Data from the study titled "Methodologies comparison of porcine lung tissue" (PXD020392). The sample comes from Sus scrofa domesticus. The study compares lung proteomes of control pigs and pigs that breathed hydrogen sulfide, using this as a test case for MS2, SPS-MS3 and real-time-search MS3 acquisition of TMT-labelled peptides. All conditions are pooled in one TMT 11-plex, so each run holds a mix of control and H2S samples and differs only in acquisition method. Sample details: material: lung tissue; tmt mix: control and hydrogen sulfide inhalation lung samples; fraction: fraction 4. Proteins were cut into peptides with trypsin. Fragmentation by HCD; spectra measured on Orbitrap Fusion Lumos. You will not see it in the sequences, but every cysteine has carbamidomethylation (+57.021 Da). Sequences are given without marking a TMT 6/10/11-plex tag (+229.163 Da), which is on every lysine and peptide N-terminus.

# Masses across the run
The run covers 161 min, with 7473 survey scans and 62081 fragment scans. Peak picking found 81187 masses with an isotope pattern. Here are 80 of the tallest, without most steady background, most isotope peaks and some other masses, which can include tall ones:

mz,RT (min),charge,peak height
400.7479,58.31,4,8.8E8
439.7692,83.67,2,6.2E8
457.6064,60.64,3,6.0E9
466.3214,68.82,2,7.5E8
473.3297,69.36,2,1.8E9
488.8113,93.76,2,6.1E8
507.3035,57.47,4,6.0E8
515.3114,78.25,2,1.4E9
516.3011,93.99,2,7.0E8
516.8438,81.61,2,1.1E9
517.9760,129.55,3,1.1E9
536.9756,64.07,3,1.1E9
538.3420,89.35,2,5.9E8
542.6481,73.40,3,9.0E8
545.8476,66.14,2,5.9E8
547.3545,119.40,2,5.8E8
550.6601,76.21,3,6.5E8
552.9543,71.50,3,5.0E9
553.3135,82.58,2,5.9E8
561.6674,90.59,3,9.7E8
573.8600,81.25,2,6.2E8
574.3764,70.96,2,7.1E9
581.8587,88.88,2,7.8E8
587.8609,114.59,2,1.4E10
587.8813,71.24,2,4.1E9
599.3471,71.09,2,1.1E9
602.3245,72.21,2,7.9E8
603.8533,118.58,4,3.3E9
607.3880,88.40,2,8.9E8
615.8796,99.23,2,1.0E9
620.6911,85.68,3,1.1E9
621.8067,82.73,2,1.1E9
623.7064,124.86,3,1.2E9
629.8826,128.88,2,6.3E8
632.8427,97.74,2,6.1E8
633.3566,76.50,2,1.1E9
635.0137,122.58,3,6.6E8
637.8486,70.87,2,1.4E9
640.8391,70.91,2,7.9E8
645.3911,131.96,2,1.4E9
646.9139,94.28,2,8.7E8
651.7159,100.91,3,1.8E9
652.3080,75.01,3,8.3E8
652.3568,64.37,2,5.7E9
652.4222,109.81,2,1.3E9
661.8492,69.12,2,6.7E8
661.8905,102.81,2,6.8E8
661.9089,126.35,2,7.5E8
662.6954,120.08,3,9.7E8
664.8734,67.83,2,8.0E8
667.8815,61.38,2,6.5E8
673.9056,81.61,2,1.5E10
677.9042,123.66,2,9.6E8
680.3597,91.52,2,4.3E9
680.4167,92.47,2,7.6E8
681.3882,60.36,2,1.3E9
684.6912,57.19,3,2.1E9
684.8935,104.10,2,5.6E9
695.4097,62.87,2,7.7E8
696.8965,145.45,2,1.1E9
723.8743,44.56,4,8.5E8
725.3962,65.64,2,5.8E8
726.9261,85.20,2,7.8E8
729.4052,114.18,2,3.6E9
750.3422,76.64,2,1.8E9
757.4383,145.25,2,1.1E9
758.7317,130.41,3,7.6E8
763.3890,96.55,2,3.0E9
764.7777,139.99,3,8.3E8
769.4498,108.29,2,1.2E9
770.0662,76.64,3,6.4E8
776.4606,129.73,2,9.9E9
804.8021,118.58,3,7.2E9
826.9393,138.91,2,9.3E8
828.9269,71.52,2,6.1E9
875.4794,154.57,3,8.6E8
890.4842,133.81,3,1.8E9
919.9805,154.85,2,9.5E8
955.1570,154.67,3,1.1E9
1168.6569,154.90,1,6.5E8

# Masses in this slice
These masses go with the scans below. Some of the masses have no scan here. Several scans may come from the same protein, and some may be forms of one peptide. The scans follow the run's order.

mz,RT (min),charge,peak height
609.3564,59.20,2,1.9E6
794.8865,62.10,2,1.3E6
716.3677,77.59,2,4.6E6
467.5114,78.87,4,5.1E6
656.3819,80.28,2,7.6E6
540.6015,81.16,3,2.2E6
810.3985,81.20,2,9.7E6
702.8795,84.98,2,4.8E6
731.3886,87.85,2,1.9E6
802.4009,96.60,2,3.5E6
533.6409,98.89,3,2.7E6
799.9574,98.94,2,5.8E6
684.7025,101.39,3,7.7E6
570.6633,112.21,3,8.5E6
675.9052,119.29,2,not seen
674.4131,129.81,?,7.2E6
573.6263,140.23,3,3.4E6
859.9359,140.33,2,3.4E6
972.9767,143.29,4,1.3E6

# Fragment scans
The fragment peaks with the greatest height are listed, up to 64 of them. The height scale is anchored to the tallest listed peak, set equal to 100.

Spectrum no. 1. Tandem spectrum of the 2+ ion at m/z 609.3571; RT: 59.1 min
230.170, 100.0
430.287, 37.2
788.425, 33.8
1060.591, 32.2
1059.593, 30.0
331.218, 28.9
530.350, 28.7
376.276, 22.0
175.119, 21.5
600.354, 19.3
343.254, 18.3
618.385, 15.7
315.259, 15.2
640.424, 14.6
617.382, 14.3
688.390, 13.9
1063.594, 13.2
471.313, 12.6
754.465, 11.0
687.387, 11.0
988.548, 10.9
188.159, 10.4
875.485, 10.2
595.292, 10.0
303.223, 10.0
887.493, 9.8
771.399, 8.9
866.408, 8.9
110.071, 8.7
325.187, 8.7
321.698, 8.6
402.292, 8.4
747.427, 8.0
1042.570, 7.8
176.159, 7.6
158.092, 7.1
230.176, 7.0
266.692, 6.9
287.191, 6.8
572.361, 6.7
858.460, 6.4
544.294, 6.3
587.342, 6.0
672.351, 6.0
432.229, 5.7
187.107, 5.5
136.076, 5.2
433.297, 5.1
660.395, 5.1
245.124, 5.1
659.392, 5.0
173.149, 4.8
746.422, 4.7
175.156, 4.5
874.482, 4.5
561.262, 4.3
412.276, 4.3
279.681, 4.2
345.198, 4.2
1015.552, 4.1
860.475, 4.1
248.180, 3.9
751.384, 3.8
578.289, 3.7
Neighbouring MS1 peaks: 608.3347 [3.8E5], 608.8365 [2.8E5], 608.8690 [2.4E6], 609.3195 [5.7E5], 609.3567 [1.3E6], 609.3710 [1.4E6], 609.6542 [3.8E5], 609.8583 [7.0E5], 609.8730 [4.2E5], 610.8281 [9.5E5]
Identified fragments:
mz,ion
175.12,y1 +R
578.29,y5
788.43,y7 +PL
887.49,y8 +V
331.22,b1 +T
430.29,b2 +V
640.42,b4 +PL
754.47,b5 +N
158.09,y1-NH3
245.12,y2-NH3
561.26,y5-NH3
771.40,y7-NH3
412.28,b2-H2O
303.22,a1
402.29,a2
600.35,precursor-H2O 2+
325.19,PLN internal
230.17,intact tag
Proposed peptide: TVPLNTTSR [near certain]
Further peaks fit a co-eluting peptide: IQESPGK/2 at m/z 608.87, with y1 376.28, y2 433.30, b2 471.31, y3 530.35, y4 617.38, b4 687.39, y5 746.42, y6 874.48

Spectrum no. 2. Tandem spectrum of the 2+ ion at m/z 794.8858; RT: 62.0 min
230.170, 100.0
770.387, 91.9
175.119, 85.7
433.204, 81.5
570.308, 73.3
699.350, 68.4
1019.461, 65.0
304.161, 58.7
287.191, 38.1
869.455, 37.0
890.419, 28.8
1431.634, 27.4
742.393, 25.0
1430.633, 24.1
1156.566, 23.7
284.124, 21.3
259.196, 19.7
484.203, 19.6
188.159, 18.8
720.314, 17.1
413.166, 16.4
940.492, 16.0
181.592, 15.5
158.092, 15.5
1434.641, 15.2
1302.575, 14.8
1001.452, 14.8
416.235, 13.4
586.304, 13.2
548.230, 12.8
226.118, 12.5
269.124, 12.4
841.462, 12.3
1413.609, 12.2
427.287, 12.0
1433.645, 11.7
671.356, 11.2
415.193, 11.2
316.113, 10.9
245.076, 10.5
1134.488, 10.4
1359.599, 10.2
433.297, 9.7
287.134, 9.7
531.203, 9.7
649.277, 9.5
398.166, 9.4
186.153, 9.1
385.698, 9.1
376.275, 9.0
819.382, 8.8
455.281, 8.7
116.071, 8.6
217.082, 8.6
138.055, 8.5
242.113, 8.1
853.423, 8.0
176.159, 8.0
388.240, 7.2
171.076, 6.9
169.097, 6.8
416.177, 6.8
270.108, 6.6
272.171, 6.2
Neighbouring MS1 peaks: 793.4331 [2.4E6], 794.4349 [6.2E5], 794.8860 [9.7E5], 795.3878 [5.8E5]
Identified fragments:
mz,ion
175.12,y1 +R
304.16,y2 +E
433.20,y3 +E
548.23,y4 +D
649.28,y5 +T
720.31,y6 +A
819.38,y7 +V
890.42,y8 +A
1019.46,y9 +E
1134.49,y10 +D
1302.58,y12 +PA
287.19,b1 +G
455.28,b3 +PA
570.31,b4 +D
699.35,b5 +E
770.39,b6 +A
869.46,b7 +V
940.49,b8 +A
1156.57,b10 +TD
158.09,y1-NH3
287.13,y2-NH3
415.19,y3-H2O
416.18,y3-NH3
531.20,y4-NH3
1001.45,y9-H2O
259.20,a1
427.29,a3
671.36,a5
742.39,a6
841.46,a7
169.10,PA internal
217.08,TD internal
245.08,DE internal
284.12,PAD internal
316.11,ADE internal
413.17,PADE internal
484.20,PADEA internal
230.17,intact tag
Proposed peptide: GPADEAVATDEER [near certain]

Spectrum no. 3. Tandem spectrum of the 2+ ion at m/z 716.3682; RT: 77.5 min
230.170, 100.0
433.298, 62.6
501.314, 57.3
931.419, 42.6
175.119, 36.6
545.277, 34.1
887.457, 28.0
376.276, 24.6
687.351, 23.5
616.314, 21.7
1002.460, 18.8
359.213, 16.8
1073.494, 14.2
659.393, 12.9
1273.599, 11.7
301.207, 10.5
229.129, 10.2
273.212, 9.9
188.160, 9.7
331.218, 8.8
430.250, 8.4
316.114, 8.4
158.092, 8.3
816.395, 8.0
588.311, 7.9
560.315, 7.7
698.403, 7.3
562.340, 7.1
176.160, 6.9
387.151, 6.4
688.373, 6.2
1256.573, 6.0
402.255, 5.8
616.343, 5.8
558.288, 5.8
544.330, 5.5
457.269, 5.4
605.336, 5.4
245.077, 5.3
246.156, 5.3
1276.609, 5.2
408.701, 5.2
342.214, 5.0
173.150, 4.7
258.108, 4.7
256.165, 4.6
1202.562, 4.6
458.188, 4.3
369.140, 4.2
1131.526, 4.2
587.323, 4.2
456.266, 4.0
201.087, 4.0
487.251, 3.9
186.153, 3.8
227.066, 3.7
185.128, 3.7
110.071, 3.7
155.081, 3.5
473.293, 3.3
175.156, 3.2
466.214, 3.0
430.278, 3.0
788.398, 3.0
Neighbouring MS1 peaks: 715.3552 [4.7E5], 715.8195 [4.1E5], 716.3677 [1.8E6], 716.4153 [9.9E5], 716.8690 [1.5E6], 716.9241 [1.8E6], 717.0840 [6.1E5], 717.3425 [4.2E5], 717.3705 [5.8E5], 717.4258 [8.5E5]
Identified fragments:
mz,ion
175.12,y1 +R
246.16,y2 +A
430.28,y4 +AL
501.31,y5 +A
616.34,y6 +D
887.46,y9 +AAE
1131.53,y11 +ED
301.21,b1 +A
430.25,b2 +E
545.28,b3 +D
616.31,b4 +A
687.35,b5 +A
816.40,b6 +E
931.42,b7 +D
1002.46,b8 +A
1073.49,b9 +A
158.09,y1-NH3
229.13,y2-NH3
342.21,y3-NH3
273.21,a1
402.26,a2
788.40,a6
185.13,AL internal
201.09,AE internal
227.07,ED-H2O internal
245.08,ED internal
256.17,AAL internal
258.11,DAA internal
316.11,EDA internal
387.15,EDAA internal
230.17,intact tag
Proposed peptide: AEDAAEDAALAR [near certain]

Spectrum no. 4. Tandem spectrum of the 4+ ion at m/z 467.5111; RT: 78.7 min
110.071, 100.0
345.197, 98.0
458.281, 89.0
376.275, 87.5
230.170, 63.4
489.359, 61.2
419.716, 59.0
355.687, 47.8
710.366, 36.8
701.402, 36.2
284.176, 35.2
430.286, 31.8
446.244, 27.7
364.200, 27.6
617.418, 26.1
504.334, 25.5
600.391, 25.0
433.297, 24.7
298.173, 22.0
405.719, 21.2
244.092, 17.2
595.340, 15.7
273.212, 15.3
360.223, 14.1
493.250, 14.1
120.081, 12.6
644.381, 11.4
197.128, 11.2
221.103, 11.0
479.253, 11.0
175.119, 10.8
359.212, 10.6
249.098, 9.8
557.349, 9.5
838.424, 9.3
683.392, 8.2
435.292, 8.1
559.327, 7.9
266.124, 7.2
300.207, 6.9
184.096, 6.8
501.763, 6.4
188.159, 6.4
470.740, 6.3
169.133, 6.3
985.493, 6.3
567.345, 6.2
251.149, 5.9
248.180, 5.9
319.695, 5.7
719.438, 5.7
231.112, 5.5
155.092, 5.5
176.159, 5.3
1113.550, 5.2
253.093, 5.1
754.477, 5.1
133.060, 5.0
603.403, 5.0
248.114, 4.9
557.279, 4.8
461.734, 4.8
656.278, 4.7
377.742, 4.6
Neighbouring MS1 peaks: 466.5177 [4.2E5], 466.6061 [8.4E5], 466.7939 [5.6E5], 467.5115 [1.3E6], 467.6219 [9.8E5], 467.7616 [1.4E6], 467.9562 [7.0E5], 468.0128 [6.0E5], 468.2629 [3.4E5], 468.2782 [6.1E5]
Identified fragments:
mz,ion
376.28,y1 +K
489.36,y2 +L
617.42,y3 +Q
754.48,y4 +H
377.74,y4 2+
345.20,b1 +D
458.28,b2 +L
595.34,b3 +H
298.17,b3 2+
710.37,b4 +D
355.69,b4 2+
838.42,b5 +Q
419.72,b5 2+
985.49,b6 +F
493.25,b6 2+
1113.55,b7 +Q
557.28,b7 2+
600.39,y3-NH3
430.29,a2
567.35,a3
244.09,DQ internal
251.15,LH internal
253.09,HD internal
266.12,QH internal
110.07,immonium H
120.08,immonium F
230.17,intact tag
Proposed peptide: DLHDQFQHQLK [near certain]

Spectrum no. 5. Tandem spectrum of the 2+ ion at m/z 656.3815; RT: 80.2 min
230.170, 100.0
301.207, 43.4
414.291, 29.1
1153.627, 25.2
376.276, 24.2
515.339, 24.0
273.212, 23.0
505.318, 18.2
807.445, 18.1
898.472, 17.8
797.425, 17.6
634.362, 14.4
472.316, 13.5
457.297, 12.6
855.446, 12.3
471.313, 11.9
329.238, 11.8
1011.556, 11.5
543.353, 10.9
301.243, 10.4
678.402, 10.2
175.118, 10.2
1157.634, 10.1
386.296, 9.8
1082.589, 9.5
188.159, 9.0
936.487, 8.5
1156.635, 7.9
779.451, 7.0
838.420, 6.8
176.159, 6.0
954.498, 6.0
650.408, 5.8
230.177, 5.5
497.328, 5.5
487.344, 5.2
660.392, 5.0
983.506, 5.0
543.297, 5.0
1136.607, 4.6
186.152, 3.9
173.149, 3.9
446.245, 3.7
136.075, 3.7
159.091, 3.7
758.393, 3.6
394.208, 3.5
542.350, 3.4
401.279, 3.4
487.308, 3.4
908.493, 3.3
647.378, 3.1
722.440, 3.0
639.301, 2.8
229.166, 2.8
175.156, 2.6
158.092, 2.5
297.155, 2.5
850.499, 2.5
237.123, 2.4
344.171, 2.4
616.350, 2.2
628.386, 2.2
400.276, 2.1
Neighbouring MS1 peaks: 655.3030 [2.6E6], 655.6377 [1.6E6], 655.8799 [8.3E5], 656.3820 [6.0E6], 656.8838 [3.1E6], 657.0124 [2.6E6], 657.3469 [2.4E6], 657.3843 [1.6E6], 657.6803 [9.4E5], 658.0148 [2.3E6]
Identified fragments:
mz,ion
376.28,y1 +K
505.32,y2 +E
634.36,y3 +E
797.43,y4 +Y
898.47,y5 +T
1011.56,y6 +L
301.21,b1 +A
414.29,b2 +L
515.34,b3 +T
678.40,b4 +Y
807.45,b5 +E
936.49,b6 +E
487.31,y2-H2O
616.35,y3-H2O
497.33,b3-H2O
660.39,b4-H2O
273.21,a1
386.30,a2
487.34,a3
650.41,a4
779.45,a5
908.49,a6
647.38,precursor-H2O 2+
136.08,immonium Y
230.17,intact tag
Proposed peptide: ALTYEEK [near certain]
Further peaks fit a co-eluting peptide: VQPPAQTWR/2 at m/z 656.37, with y1 175.12, b2 457.30, b5 722.44, y6 758.39, b6 850.50, y7 855.45, y8 983.51

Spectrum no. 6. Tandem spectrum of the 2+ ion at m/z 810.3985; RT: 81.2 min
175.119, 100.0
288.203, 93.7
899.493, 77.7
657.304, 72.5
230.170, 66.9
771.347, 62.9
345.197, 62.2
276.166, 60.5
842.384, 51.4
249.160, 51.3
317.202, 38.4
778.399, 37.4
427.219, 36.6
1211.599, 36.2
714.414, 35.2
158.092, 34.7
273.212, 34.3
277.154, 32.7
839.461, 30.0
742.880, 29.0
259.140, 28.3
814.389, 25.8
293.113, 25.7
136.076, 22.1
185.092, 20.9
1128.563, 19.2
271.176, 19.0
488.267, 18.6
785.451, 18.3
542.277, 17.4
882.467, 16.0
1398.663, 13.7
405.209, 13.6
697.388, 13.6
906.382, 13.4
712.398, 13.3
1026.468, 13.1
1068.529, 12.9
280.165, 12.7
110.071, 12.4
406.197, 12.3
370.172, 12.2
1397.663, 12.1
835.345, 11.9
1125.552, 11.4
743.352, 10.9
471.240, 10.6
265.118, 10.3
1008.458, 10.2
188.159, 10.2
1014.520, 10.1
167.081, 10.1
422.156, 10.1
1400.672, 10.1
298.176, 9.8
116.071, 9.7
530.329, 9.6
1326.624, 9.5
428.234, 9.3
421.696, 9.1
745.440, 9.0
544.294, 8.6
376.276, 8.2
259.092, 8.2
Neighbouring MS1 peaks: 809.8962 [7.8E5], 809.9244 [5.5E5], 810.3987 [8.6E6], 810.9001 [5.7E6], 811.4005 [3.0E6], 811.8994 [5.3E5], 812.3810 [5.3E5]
Identified fragments:
mz,ion
175.12,y1 +R
288.20,y2 +I
530.33,y4 +IE
714.41,y6 +PS
785.45,y7 +A
899.49,y8 +N
1014.52,y9 +D
1128.56,y10 +N
345.20,b1 +D
835.35,b5
906.38,b6 +A
158.09,y1-NH3
271.18,y2-NH3
697.39,y6-NH3
882.47,y8-NH3
1211.60,y11-CH4SO
428.23,b2-CH4SO
542.28,b3-CH4SO
657.30,b4-CH4SO
771.35,b5-CH4SO
842.38,b6-CH4SO
1026.47,b8-CH4SO
317.20,a1
778.40,precursor-CH4SO 2+
280.17,PSI-H2O internal
298.18,PSI internal
370.17,NAPS internal
427.22,PSIE internal
230.17,intact tag
Proposed peptide: DM[Oxidation]NDNAPSIEIR [near certain]

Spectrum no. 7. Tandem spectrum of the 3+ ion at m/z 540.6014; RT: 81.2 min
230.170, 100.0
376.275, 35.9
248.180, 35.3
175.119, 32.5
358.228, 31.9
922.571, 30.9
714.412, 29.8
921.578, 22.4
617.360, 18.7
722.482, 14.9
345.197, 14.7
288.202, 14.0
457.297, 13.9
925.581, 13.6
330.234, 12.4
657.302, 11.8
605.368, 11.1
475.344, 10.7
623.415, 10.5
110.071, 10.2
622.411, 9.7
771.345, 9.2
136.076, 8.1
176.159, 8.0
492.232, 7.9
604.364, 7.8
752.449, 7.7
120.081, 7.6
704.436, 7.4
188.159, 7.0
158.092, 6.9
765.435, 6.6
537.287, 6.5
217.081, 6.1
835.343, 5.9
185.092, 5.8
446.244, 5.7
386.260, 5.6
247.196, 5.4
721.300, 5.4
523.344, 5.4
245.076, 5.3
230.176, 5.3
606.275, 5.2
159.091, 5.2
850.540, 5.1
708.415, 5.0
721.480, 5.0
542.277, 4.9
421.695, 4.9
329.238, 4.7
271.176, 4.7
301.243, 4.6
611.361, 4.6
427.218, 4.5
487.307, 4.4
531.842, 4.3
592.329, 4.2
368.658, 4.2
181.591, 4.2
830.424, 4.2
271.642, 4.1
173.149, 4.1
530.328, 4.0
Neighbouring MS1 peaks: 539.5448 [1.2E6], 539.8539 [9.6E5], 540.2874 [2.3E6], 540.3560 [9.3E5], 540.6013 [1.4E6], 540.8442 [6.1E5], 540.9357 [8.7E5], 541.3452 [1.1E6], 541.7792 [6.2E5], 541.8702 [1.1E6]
The same neutral mass as scan 6, in a different charge state and at about the same time. The peaks in common include scan 6's b1, b5, y1, y2, y4 and y6.
Identified fragments:
mz,ion
175.12,y1 +R
288.20,y2 +I
530.33,y4 +IE
617.36,y5 +S
714.41,y6 +P
345.20,b1 +D
492.23,b2 +M[Oxidation]
606.28,b3 +N
721.30,b4 +D
835.34,b5 +N
158.09,y1-NH3
271.18,y2-NH3
542.28,b3-CH4SO
657.30,b4-CH4SO
771.35,b5-CH4SO
427.22,PSIE internal
230.17,intact tag
Proposed peptide: DM[Oxidation]NDNAPSIEIR [near certain]

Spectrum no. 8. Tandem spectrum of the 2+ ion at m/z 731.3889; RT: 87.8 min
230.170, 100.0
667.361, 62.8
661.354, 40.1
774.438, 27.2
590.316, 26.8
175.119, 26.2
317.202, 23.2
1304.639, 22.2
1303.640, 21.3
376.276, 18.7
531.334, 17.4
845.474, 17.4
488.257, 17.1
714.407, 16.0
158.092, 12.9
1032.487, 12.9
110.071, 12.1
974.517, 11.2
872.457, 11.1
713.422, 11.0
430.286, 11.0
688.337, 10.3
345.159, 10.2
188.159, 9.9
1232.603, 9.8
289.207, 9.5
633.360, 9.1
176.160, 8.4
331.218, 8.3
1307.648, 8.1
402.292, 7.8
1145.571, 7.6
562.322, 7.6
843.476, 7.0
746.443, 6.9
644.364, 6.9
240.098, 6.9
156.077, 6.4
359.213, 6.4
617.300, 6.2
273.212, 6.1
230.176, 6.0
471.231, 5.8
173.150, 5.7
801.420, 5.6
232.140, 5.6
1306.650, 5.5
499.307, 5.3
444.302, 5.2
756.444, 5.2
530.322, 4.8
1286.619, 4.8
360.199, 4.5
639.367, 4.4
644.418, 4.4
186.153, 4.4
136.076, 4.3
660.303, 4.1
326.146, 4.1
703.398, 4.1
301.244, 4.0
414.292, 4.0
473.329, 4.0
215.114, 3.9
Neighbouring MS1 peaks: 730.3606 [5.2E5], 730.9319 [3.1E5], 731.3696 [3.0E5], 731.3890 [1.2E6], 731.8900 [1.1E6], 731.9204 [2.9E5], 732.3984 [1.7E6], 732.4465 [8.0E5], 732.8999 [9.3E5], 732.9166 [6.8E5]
Identified fragments:
mz,ion
175.12,y1 +R
232.14,y2 +G
360.20,y3 +Q
488.26,y4 +Q
617.30,y5 +E
688.34,y6 +A
801.42,y7 +L
872.46,y8 +A
1032.49,y9 +C
1145.57,y10 +L
317.20,b1 +S
430.29,b2 +L
590.32,b3 +C
661.35,b4 +A
774.44,b5 +L
845.47,b6 +A
974.52,b7 +E
158.09,y1-NH3
215.11,y2-NH3
471.23,y4-NH3
289.21,a1
402.29,a2
562.32,a3
633.36,a4
746.44,a5
345.16,LCA internal
230.17,intact tag
Proposed peptide: SLCALAEQQGR [near certain]

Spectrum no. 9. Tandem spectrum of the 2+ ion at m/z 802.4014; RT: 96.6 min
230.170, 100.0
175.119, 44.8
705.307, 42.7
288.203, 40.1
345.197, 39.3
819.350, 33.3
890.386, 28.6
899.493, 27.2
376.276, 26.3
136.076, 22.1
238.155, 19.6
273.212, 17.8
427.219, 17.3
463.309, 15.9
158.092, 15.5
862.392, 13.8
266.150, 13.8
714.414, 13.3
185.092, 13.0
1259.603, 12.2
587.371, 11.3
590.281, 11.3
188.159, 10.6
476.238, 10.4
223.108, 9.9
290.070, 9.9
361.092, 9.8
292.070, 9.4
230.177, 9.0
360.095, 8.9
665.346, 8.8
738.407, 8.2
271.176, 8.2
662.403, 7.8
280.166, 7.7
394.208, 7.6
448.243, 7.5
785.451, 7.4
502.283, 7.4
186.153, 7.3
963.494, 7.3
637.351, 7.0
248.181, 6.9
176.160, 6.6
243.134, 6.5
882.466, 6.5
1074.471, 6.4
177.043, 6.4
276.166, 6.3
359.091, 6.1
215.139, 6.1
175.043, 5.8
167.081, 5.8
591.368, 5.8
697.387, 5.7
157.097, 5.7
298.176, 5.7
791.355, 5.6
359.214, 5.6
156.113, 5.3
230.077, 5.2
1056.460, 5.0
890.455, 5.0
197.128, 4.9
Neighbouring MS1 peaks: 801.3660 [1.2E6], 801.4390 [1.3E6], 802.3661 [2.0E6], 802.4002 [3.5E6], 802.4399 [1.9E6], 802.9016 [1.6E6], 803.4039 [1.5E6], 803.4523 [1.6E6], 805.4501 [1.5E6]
Against scan 7, the neutral mass is about 15.99 Da lighter. Shared peaks include that scan's b1, y1, y2 and y6. Shifted by that mass: scan 7's b2 to 476.24, b3 to 590.28, b4 to 705.31, b5 to 819.35.
Identified fragments:
mz,ion
175.12,y1 +R
288.20,y2 +I
714.41,y6
785.45,y7 +A
899.49,y8 +N
1259.60,y11 +MND
345.20,b1 +D
476.24,b2 +M
590.28,b3 +N
705.31,b4 +D
819.35,b5 +N
890.39,b6 +A
1074.47,b8 +PS
158.09,y1-NH3
271.18,y2-NH3
697.39,y6-NH3
882.47,y8-NH3
1056.46,b8-H2O
448.24,a2
791.36,a5
862.39,a6
157.10,PS-CO internal
167.08,PS-H2O internal
185.09,PS internal
215.14,IE-CO internal
230.08,ND internal
243.13,IE internal
280.17,PSI-H2O internal
298.18,PSI internal
427.22,PSIE internal
230.17,intact tag
Proposed peptide: DMNDNAPSIEIR [near certain]

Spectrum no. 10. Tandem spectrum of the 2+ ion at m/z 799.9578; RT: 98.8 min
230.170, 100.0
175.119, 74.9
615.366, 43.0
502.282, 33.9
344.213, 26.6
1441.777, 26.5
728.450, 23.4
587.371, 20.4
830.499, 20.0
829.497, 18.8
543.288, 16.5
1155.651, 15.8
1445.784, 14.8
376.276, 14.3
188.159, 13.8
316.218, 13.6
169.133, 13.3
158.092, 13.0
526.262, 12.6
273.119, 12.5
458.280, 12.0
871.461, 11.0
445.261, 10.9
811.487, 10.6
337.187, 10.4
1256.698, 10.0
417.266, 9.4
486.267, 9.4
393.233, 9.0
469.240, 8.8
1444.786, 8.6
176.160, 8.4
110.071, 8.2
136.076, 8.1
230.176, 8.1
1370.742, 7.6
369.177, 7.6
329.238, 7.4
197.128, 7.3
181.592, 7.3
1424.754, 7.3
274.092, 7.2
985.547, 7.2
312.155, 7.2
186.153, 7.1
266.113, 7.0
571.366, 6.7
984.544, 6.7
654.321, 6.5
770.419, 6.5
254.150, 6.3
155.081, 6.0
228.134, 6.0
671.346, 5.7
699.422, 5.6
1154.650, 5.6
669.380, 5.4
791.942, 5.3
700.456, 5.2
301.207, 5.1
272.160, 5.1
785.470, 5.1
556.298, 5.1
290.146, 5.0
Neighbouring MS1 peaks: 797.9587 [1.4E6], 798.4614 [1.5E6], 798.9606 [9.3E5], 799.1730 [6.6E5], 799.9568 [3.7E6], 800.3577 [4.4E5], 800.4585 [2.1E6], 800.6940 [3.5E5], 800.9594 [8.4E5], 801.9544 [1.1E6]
Identified fragments:
mz,ion
175.12,y1 +R
290.15,y2 +D
486.27,y4 +PV
543.29,y5 +G
671.35,y6 +Q
770.42,y7 +V
871.46,y8 +T
984.54,y9 +I
1154.65,y11 +GL
344.21,b1 +N
445.26,b2 +T
502.28,b3 +G
615.37,b4 +L
728.45,b5 +I
829.50,b6 +T
158.09,y1-NH3
273.12,y2-NH3
469.24,y4-NH3
526.26,y5-NH3
654.32,y6-NH3
811.49,b6-H2O
316.22,a1
417.27,a2
587.37,a4
700.46,a5
155.08,GP internal
169.13,PV-CO internal
197.13,PV internal
228.13,VQ internal
254.15,GPV internal
272.16,TGL internal
312.16,PVD internal
369.18,GPVD internal
230.17,intact tag
830.50,b6 iso1
985.55,y9 iso1
Proposed peptide: NTGLITVQGPVDR [near certain]

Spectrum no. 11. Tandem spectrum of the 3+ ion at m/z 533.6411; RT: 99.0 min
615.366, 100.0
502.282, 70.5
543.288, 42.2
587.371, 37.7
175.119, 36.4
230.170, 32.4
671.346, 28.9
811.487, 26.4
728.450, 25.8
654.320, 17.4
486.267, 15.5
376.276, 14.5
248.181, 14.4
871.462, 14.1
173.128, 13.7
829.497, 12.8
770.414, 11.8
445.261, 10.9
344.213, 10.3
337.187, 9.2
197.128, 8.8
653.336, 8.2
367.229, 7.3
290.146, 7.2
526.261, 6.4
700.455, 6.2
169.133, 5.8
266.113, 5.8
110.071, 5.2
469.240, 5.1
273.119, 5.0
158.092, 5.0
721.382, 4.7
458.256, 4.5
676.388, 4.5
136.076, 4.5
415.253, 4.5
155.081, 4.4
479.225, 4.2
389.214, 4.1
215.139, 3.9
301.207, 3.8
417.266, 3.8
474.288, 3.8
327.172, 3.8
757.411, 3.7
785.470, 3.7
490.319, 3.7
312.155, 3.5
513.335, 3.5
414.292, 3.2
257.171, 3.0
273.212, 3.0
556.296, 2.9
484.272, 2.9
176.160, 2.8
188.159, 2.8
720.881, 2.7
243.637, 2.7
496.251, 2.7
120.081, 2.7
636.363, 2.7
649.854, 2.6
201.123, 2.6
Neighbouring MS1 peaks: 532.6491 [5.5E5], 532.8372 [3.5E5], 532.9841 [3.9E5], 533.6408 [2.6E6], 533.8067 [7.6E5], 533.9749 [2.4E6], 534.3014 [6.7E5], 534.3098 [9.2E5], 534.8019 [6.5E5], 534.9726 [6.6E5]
The same neutral mass as scan 10, at another charge and at about the same time. Shared peaks include that scan's b6, y1, y2, y4, y5, y6, y7 and y8.
Identified fragments:
mz,ion
175.12,y1 +R
290.15,y2 +D
389.21,y3 +V
486.27,y4 +P
243.64,y4 2+
543.29,y5 +G
671.35,y6 +Q
770.41,y7 +V
871.46,y8 +T
344.21,b1 +N
445.26,b2 +T
502.28,b3 +G
615.37,b4 +L
728.45,b5 +I
829.50,b6 +T
158.09,y1-NH3
273.12,y2-NH3
469.24,y4-NH3
526.26,y5-NH3
653.34,y6-H2O
654.32,y6-NH3
327.17,y6-H2O 2+
484.27,b3-H2O
811.49,b6-H2O
417.27,a2
474.29,a3
587.37,a4
700.46,a5
155.08,GP internal
169.13,PV-CO internal
173.13,TV-CO internal
197.13,PV internal
201.12,TV internal
215.14,IT internal
312.16,PVD internal
230.17,intact tag
Proposed peptide: NTGLITVQGPVDR [near certain]

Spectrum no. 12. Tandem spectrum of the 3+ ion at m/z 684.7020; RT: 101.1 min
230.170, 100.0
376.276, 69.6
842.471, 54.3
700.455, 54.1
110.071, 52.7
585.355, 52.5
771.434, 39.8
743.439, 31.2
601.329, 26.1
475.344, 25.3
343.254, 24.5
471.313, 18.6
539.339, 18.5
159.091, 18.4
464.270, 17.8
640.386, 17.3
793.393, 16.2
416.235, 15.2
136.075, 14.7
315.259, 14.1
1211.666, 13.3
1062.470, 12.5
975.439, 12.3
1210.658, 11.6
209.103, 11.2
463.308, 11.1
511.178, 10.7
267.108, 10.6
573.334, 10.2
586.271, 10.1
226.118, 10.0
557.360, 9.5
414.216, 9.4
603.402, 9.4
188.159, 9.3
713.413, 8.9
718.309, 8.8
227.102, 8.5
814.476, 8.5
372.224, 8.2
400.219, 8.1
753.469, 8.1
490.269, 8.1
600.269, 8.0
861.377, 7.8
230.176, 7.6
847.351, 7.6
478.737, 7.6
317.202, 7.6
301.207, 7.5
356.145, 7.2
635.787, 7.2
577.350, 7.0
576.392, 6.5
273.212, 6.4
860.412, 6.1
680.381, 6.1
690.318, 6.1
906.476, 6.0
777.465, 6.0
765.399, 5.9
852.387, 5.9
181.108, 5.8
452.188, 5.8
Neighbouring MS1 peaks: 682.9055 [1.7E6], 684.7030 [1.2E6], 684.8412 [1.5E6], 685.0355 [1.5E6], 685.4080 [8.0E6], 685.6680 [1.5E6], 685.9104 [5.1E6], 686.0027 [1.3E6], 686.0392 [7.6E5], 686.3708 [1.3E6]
Identified fragments:
mz,ion
376.28,y1 +K
475.34,y2 +V
603.40,y3 +Q
700.46,y4 +P
343.25,b1 +L
471.31,b2 +Q
585.36,b3 +N
771.43,b4 +W
842.47,b5 +A
490.27,b6 2+ +H
315.26,a1
557.36,a3
743.44,a4
814.48,a5
181.11,AH-CO internal
209.10,AH internal
226.12,PQ internal
267.11,HE internal
511.18,HEED internal
110.07,immonium H
159.09,immonium W
230.17,intact tag
Proposed peptide: LQNWAHEEDPQVK [near certain]

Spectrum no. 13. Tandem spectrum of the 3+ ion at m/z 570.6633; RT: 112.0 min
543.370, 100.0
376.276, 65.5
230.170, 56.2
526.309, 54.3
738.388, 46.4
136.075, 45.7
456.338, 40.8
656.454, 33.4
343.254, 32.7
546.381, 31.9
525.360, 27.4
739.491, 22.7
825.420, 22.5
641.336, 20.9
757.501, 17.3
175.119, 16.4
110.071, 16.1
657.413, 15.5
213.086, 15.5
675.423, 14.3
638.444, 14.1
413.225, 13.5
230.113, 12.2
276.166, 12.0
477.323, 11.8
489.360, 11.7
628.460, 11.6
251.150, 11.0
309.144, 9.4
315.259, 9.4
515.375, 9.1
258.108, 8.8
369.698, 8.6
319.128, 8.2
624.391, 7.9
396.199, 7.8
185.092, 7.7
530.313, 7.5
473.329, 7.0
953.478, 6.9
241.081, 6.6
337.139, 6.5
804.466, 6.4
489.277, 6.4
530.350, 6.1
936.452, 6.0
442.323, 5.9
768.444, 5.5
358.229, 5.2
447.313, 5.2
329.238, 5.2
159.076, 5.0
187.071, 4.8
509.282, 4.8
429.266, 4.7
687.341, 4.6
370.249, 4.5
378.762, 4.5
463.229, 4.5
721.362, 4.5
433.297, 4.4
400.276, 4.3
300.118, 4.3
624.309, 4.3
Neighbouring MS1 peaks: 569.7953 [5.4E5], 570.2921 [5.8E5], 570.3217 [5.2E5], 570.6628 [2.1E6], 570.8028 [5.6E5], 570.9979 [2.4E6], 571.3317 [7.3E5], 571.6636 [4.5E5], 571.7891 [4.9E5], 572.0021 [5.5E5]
Identified fragments:
mz,ion
175.12,y1 +R
276.17,y2 +T
413.23,y3 +H
526.31,y4 +L
641.34,y5 +D
738.39,y6 +P
369.70,y6 2+
825.42,y7 +S
953.48,y8 +Q
343.25,b1 +L
456.34,b2 +L
543.37,b3 +S
656.45,b4 +L
757.50,b5 +T
396.20,y3-NH3
509.28,y4-NH3
624.31,y5-NH3
721.36,y6-NH3
936.45,y8-NH3
525.36,b3-H2O
638.44,b4-H2O
739.49,b5-H2O
315.26,a1
515.38,a3
628.46,a4
185.09,SP internal
213.09,PD internal
230.11,TQ internal
251.15,LH internal
300.12,SPD internal
463.23,PDLH internal
110.07,immonium H
230.17,intact tag
Proposed peptide: LLSLTQSPDLHTR [near certain]

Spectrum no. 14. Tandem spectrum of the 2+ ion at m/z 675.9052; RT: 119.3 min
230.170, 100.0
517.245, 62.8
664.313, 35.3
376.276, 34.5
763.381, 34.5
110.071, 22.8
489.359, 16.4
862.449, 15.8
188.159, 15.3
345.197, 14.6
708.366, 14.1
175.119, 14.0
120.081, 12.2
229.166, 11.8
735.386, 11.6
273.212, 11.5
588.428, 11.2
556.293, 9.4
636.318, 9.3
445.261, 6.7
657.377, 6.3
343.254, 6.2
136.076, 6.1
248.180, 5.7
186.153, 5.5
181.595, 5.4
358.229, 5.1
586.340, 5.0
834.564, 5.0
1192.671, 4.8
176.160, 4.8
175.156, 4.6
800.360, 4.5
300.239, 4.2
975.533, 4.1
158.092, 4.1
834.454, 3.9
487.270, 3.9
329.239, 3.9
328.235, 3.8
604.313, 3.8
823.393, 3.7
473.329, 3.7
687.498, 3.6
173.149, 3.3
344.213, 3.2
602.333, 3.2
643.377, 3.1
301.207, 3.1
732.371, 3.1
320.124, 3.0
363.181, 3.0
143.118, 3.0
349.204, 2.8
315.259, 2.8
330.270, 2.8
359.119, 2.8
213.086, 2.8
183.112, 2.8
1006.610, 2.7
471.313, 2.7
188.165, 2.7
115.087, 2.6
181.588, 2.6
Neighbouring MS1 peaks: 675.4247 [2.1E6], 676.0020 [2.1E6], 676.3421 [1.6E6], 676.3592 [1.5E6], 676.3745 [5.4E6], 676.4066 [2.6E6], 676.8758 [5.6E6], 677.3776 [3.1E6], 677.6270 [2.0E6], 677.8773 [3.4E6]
Identified fragments:
mz,ion
376.28,y1 +K
489.36,y2 +L
588.43,y3 +V
687.50,y4 +V
834.56,y5 +F
1006.61,y7 +GD
345.20,b1 +D
517.25,b3 +GD
664.31,b4 +F
763.38,b5 +V
862.45,b6 +V
975.53,b7 +L
636.32,a4
735.39,a5
834.45,a6
320.12,GDF internal
120.08,immonium F
230.17,intact tag
Proposed peptide: DGDFVVLK [near certain]

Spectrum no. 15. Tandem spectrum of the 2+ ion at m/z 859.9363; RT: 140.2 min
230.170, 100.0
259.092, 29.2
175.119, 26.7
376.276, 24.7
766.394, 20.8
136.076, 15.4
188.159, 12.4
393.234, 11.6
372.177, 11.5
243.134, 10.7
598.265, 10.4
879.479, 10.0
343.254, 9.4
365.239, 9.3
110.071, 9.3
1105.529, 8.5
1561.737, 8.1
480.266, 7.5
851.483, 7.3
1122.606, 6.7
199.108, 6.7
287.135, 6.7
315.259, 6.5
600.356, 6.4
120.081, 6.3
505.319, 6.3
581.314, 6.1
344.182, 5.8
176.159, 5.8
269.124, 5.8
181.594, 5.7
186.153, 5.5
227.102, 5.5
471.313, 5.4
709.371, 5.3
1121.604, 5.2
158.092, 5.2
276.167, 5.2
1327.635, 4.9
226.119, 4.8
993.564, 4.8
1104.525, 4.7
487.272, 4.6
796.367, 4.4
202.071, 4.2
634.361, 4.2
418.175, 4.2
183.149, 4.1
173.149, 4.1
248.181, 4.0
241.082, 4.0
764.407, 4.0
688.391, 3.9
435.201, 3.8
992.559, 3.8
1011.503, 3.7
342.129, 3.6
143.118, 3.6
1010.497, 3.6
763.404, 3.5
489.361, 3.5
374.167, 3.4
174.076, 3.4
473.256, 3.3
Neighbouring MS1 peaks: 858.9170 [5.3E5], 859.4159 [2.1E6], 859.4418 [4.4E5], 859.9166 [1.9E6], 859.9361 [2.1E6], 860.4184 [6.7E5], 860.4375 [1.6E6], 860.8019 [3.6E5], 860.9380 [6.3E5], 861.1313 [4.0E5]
Identified fragments:
mz,ion
175.12,y1 +R
435.20,y3 +ME
598.27,y4 +Y
1010.50,y8
393.23,b1 +Y
480.27,b2 +S
581.31,b3 +T
709.37,b4 +Q
766.39,b5 +G
879.48,b6 +L
992.56,b7 +L
1121.60,b8 +E
158.09,y1-NH3
287.14,y2-NH3
418.18,y3-NH3
365.24,a1
851.48,a6
374.17,STQG internal
136.08,immonium Y
230.17,intact tag
1011.50,y8 iso1
1122.61,b8 iso1
Proposed peptide: YSTQGLLEYMER [near certain]

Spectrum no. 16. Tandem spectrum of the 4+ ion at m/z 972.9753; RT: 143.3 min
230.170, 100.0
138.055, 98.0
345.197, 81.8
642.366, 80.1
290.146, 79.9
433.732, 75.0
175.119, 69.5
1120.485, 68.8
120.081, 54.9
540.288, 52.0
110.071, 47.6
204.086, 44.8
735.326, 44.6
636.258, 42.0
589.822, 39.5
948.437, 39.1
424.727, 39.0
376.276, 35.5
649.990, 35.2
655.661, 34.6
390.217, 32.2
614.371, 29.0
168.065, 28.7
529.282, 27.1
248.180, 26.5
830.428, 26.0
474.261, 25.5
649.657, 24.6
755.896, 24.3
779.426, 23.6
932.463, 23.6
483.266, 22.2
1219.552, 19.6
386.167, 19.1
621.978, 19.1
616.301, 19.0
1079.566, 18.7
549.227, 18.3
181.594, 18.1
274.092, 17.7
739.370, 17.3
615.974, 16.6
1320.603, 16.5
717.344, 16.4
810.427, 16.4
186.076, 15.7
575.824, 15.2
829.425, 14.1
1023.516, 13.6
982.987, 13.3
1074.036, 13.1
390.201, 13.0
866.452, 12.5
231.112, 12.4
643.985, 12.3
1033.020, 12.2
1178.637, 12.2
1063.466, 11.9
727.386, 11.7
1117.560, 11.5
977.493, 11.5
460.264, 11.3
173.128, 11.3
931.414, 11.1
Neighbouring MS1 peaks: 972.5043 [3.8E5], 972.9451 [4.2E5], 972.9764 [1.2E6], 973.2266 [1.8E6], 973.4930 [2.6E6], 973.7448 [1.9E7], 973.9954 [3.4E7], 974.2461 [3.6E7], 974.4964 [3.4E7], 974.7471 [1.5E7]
Identified fragments:
mz,ion
175.12,y1 +R
290.15,y2 +D
549.23,y5 +GSD
636.26,y6 +S
735.33,y7 +V
948.44,y9 +NV
1063.47,y10 +D
1120.49,y11 +G
1219.55,y12 +V
1320.60,y13 +T
345.20,b1 +D
529.28,b3 +PS
642.37,b4 +I
779.43,b5 +H
390.22,b5 2+
866.45,b6 +S
433.73,b6 2+
483.27,b7 2+ +V
1079.57,b8 +N
540.29,b8 2+
1178.64,b9 +V
589.82,b9 2+
727.39,b11 2+ +FQ
755.90,b12 2+ +G
932.46,b15 2+ +HTD
621.98,b15 3+
982.99,b16 2+ +T
655.66,b16 3+
931.41,y9-NH3
424.73,b6-H2O 2+
474.26,b7-H2O 2+
1023.52,b17-H2O 2+
1074.04,b18-H2O 2+
1117.56,b19-H2O 2+
614.37,a4
386.17,VGDN internal
110.07,immonium H
120.08,immonium F
230.17,intact tag
Proposed peptide: DPSIHSVNVFQGHTDTVTSAVFTVGDNVVSGSDDR [near certain]

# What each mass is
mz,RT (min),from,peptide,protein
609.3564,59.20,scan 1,TVPLNTTSR,ATP2A3
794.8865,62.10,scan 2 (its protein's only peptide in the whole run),GPADEAVATDEER,UDENN domain-containing protein (A0A8D0W029) (rests on one peptide)
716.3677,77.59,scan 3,AEDAAEDAALAR,Tubulin-specific chaperone D (A0A481B9W3)
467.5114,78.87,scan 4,DLHDQFQHQLK,Vacuolar protein sorting-associated protein 11 homolog (A0A480TL67)
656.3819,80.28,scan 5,ALTYEEK,Tubulin-specific chaperone D (A0A481B9W3)
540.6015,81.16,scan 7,DM[Oxidation]NDNAPSIEIR,PCDH1
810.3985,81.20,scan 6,DM[Oxidation]NDNAPSIEIR,PCDH1
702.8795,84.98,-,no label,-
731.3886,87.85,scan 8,SLCALAEQQGR,Tubulin-specific chaperone D (A0A481B9W3)
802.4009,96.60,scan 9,DMNDNAPSIEIR,PCDH1
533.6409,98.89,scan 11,NTGLITVQGPVDR,PCDH1
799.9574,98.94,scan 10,NTGLITVQGPVDR,PCDH1
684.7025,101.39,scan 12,LQNWAHEEDPQVK,Vacuolar protein sorting-associated protein 11 homolog (A0A480TL67)
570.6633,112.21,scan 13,LLSLTQSPDLHTR,Tubulin-specific chaperone D (A0A481B9W3)
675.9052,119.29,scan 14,DGDFVVLK,TRMT6
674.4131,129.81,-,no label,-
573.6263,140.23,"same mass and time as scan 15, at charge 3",YSTQGLLEYMER,Tubulin-specific chaperone D (A0A481B9W3)
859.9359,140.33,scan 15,YSTQGLLEYMER,Tubulin-specific chaperone D (A0A481B9W3)
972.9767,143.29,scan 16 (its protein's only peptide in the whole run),DPSIHSVNVFQGHTDTVTSAVFTVGDNVVSGSDDR,WDR37 (rests on one peptide)

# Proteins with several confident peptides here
- Scans 3, 5, 8, 13 and 15: 5 peptides of Tubulin-specific chaperone D (A0A481B9W3). These scans cover residues 20-31, 453-459, 612-624, 637-647 and 1007-1018 of its 1198 residues.
- Scans 4 and 12: 2 peptides of Vacuolar protein sorting-associated protein 11 homolog (A0A480TL67). These scans cover residues 631-643 and 879-889 of its 941 residues.
- Scans 6, 7, 9, 10 and 11: 2 peptides of Protocadherin 1 (PCDH1, A0A8D0W3W5). These scans cover residues 512-524 and 556-567 of its 1414 residues.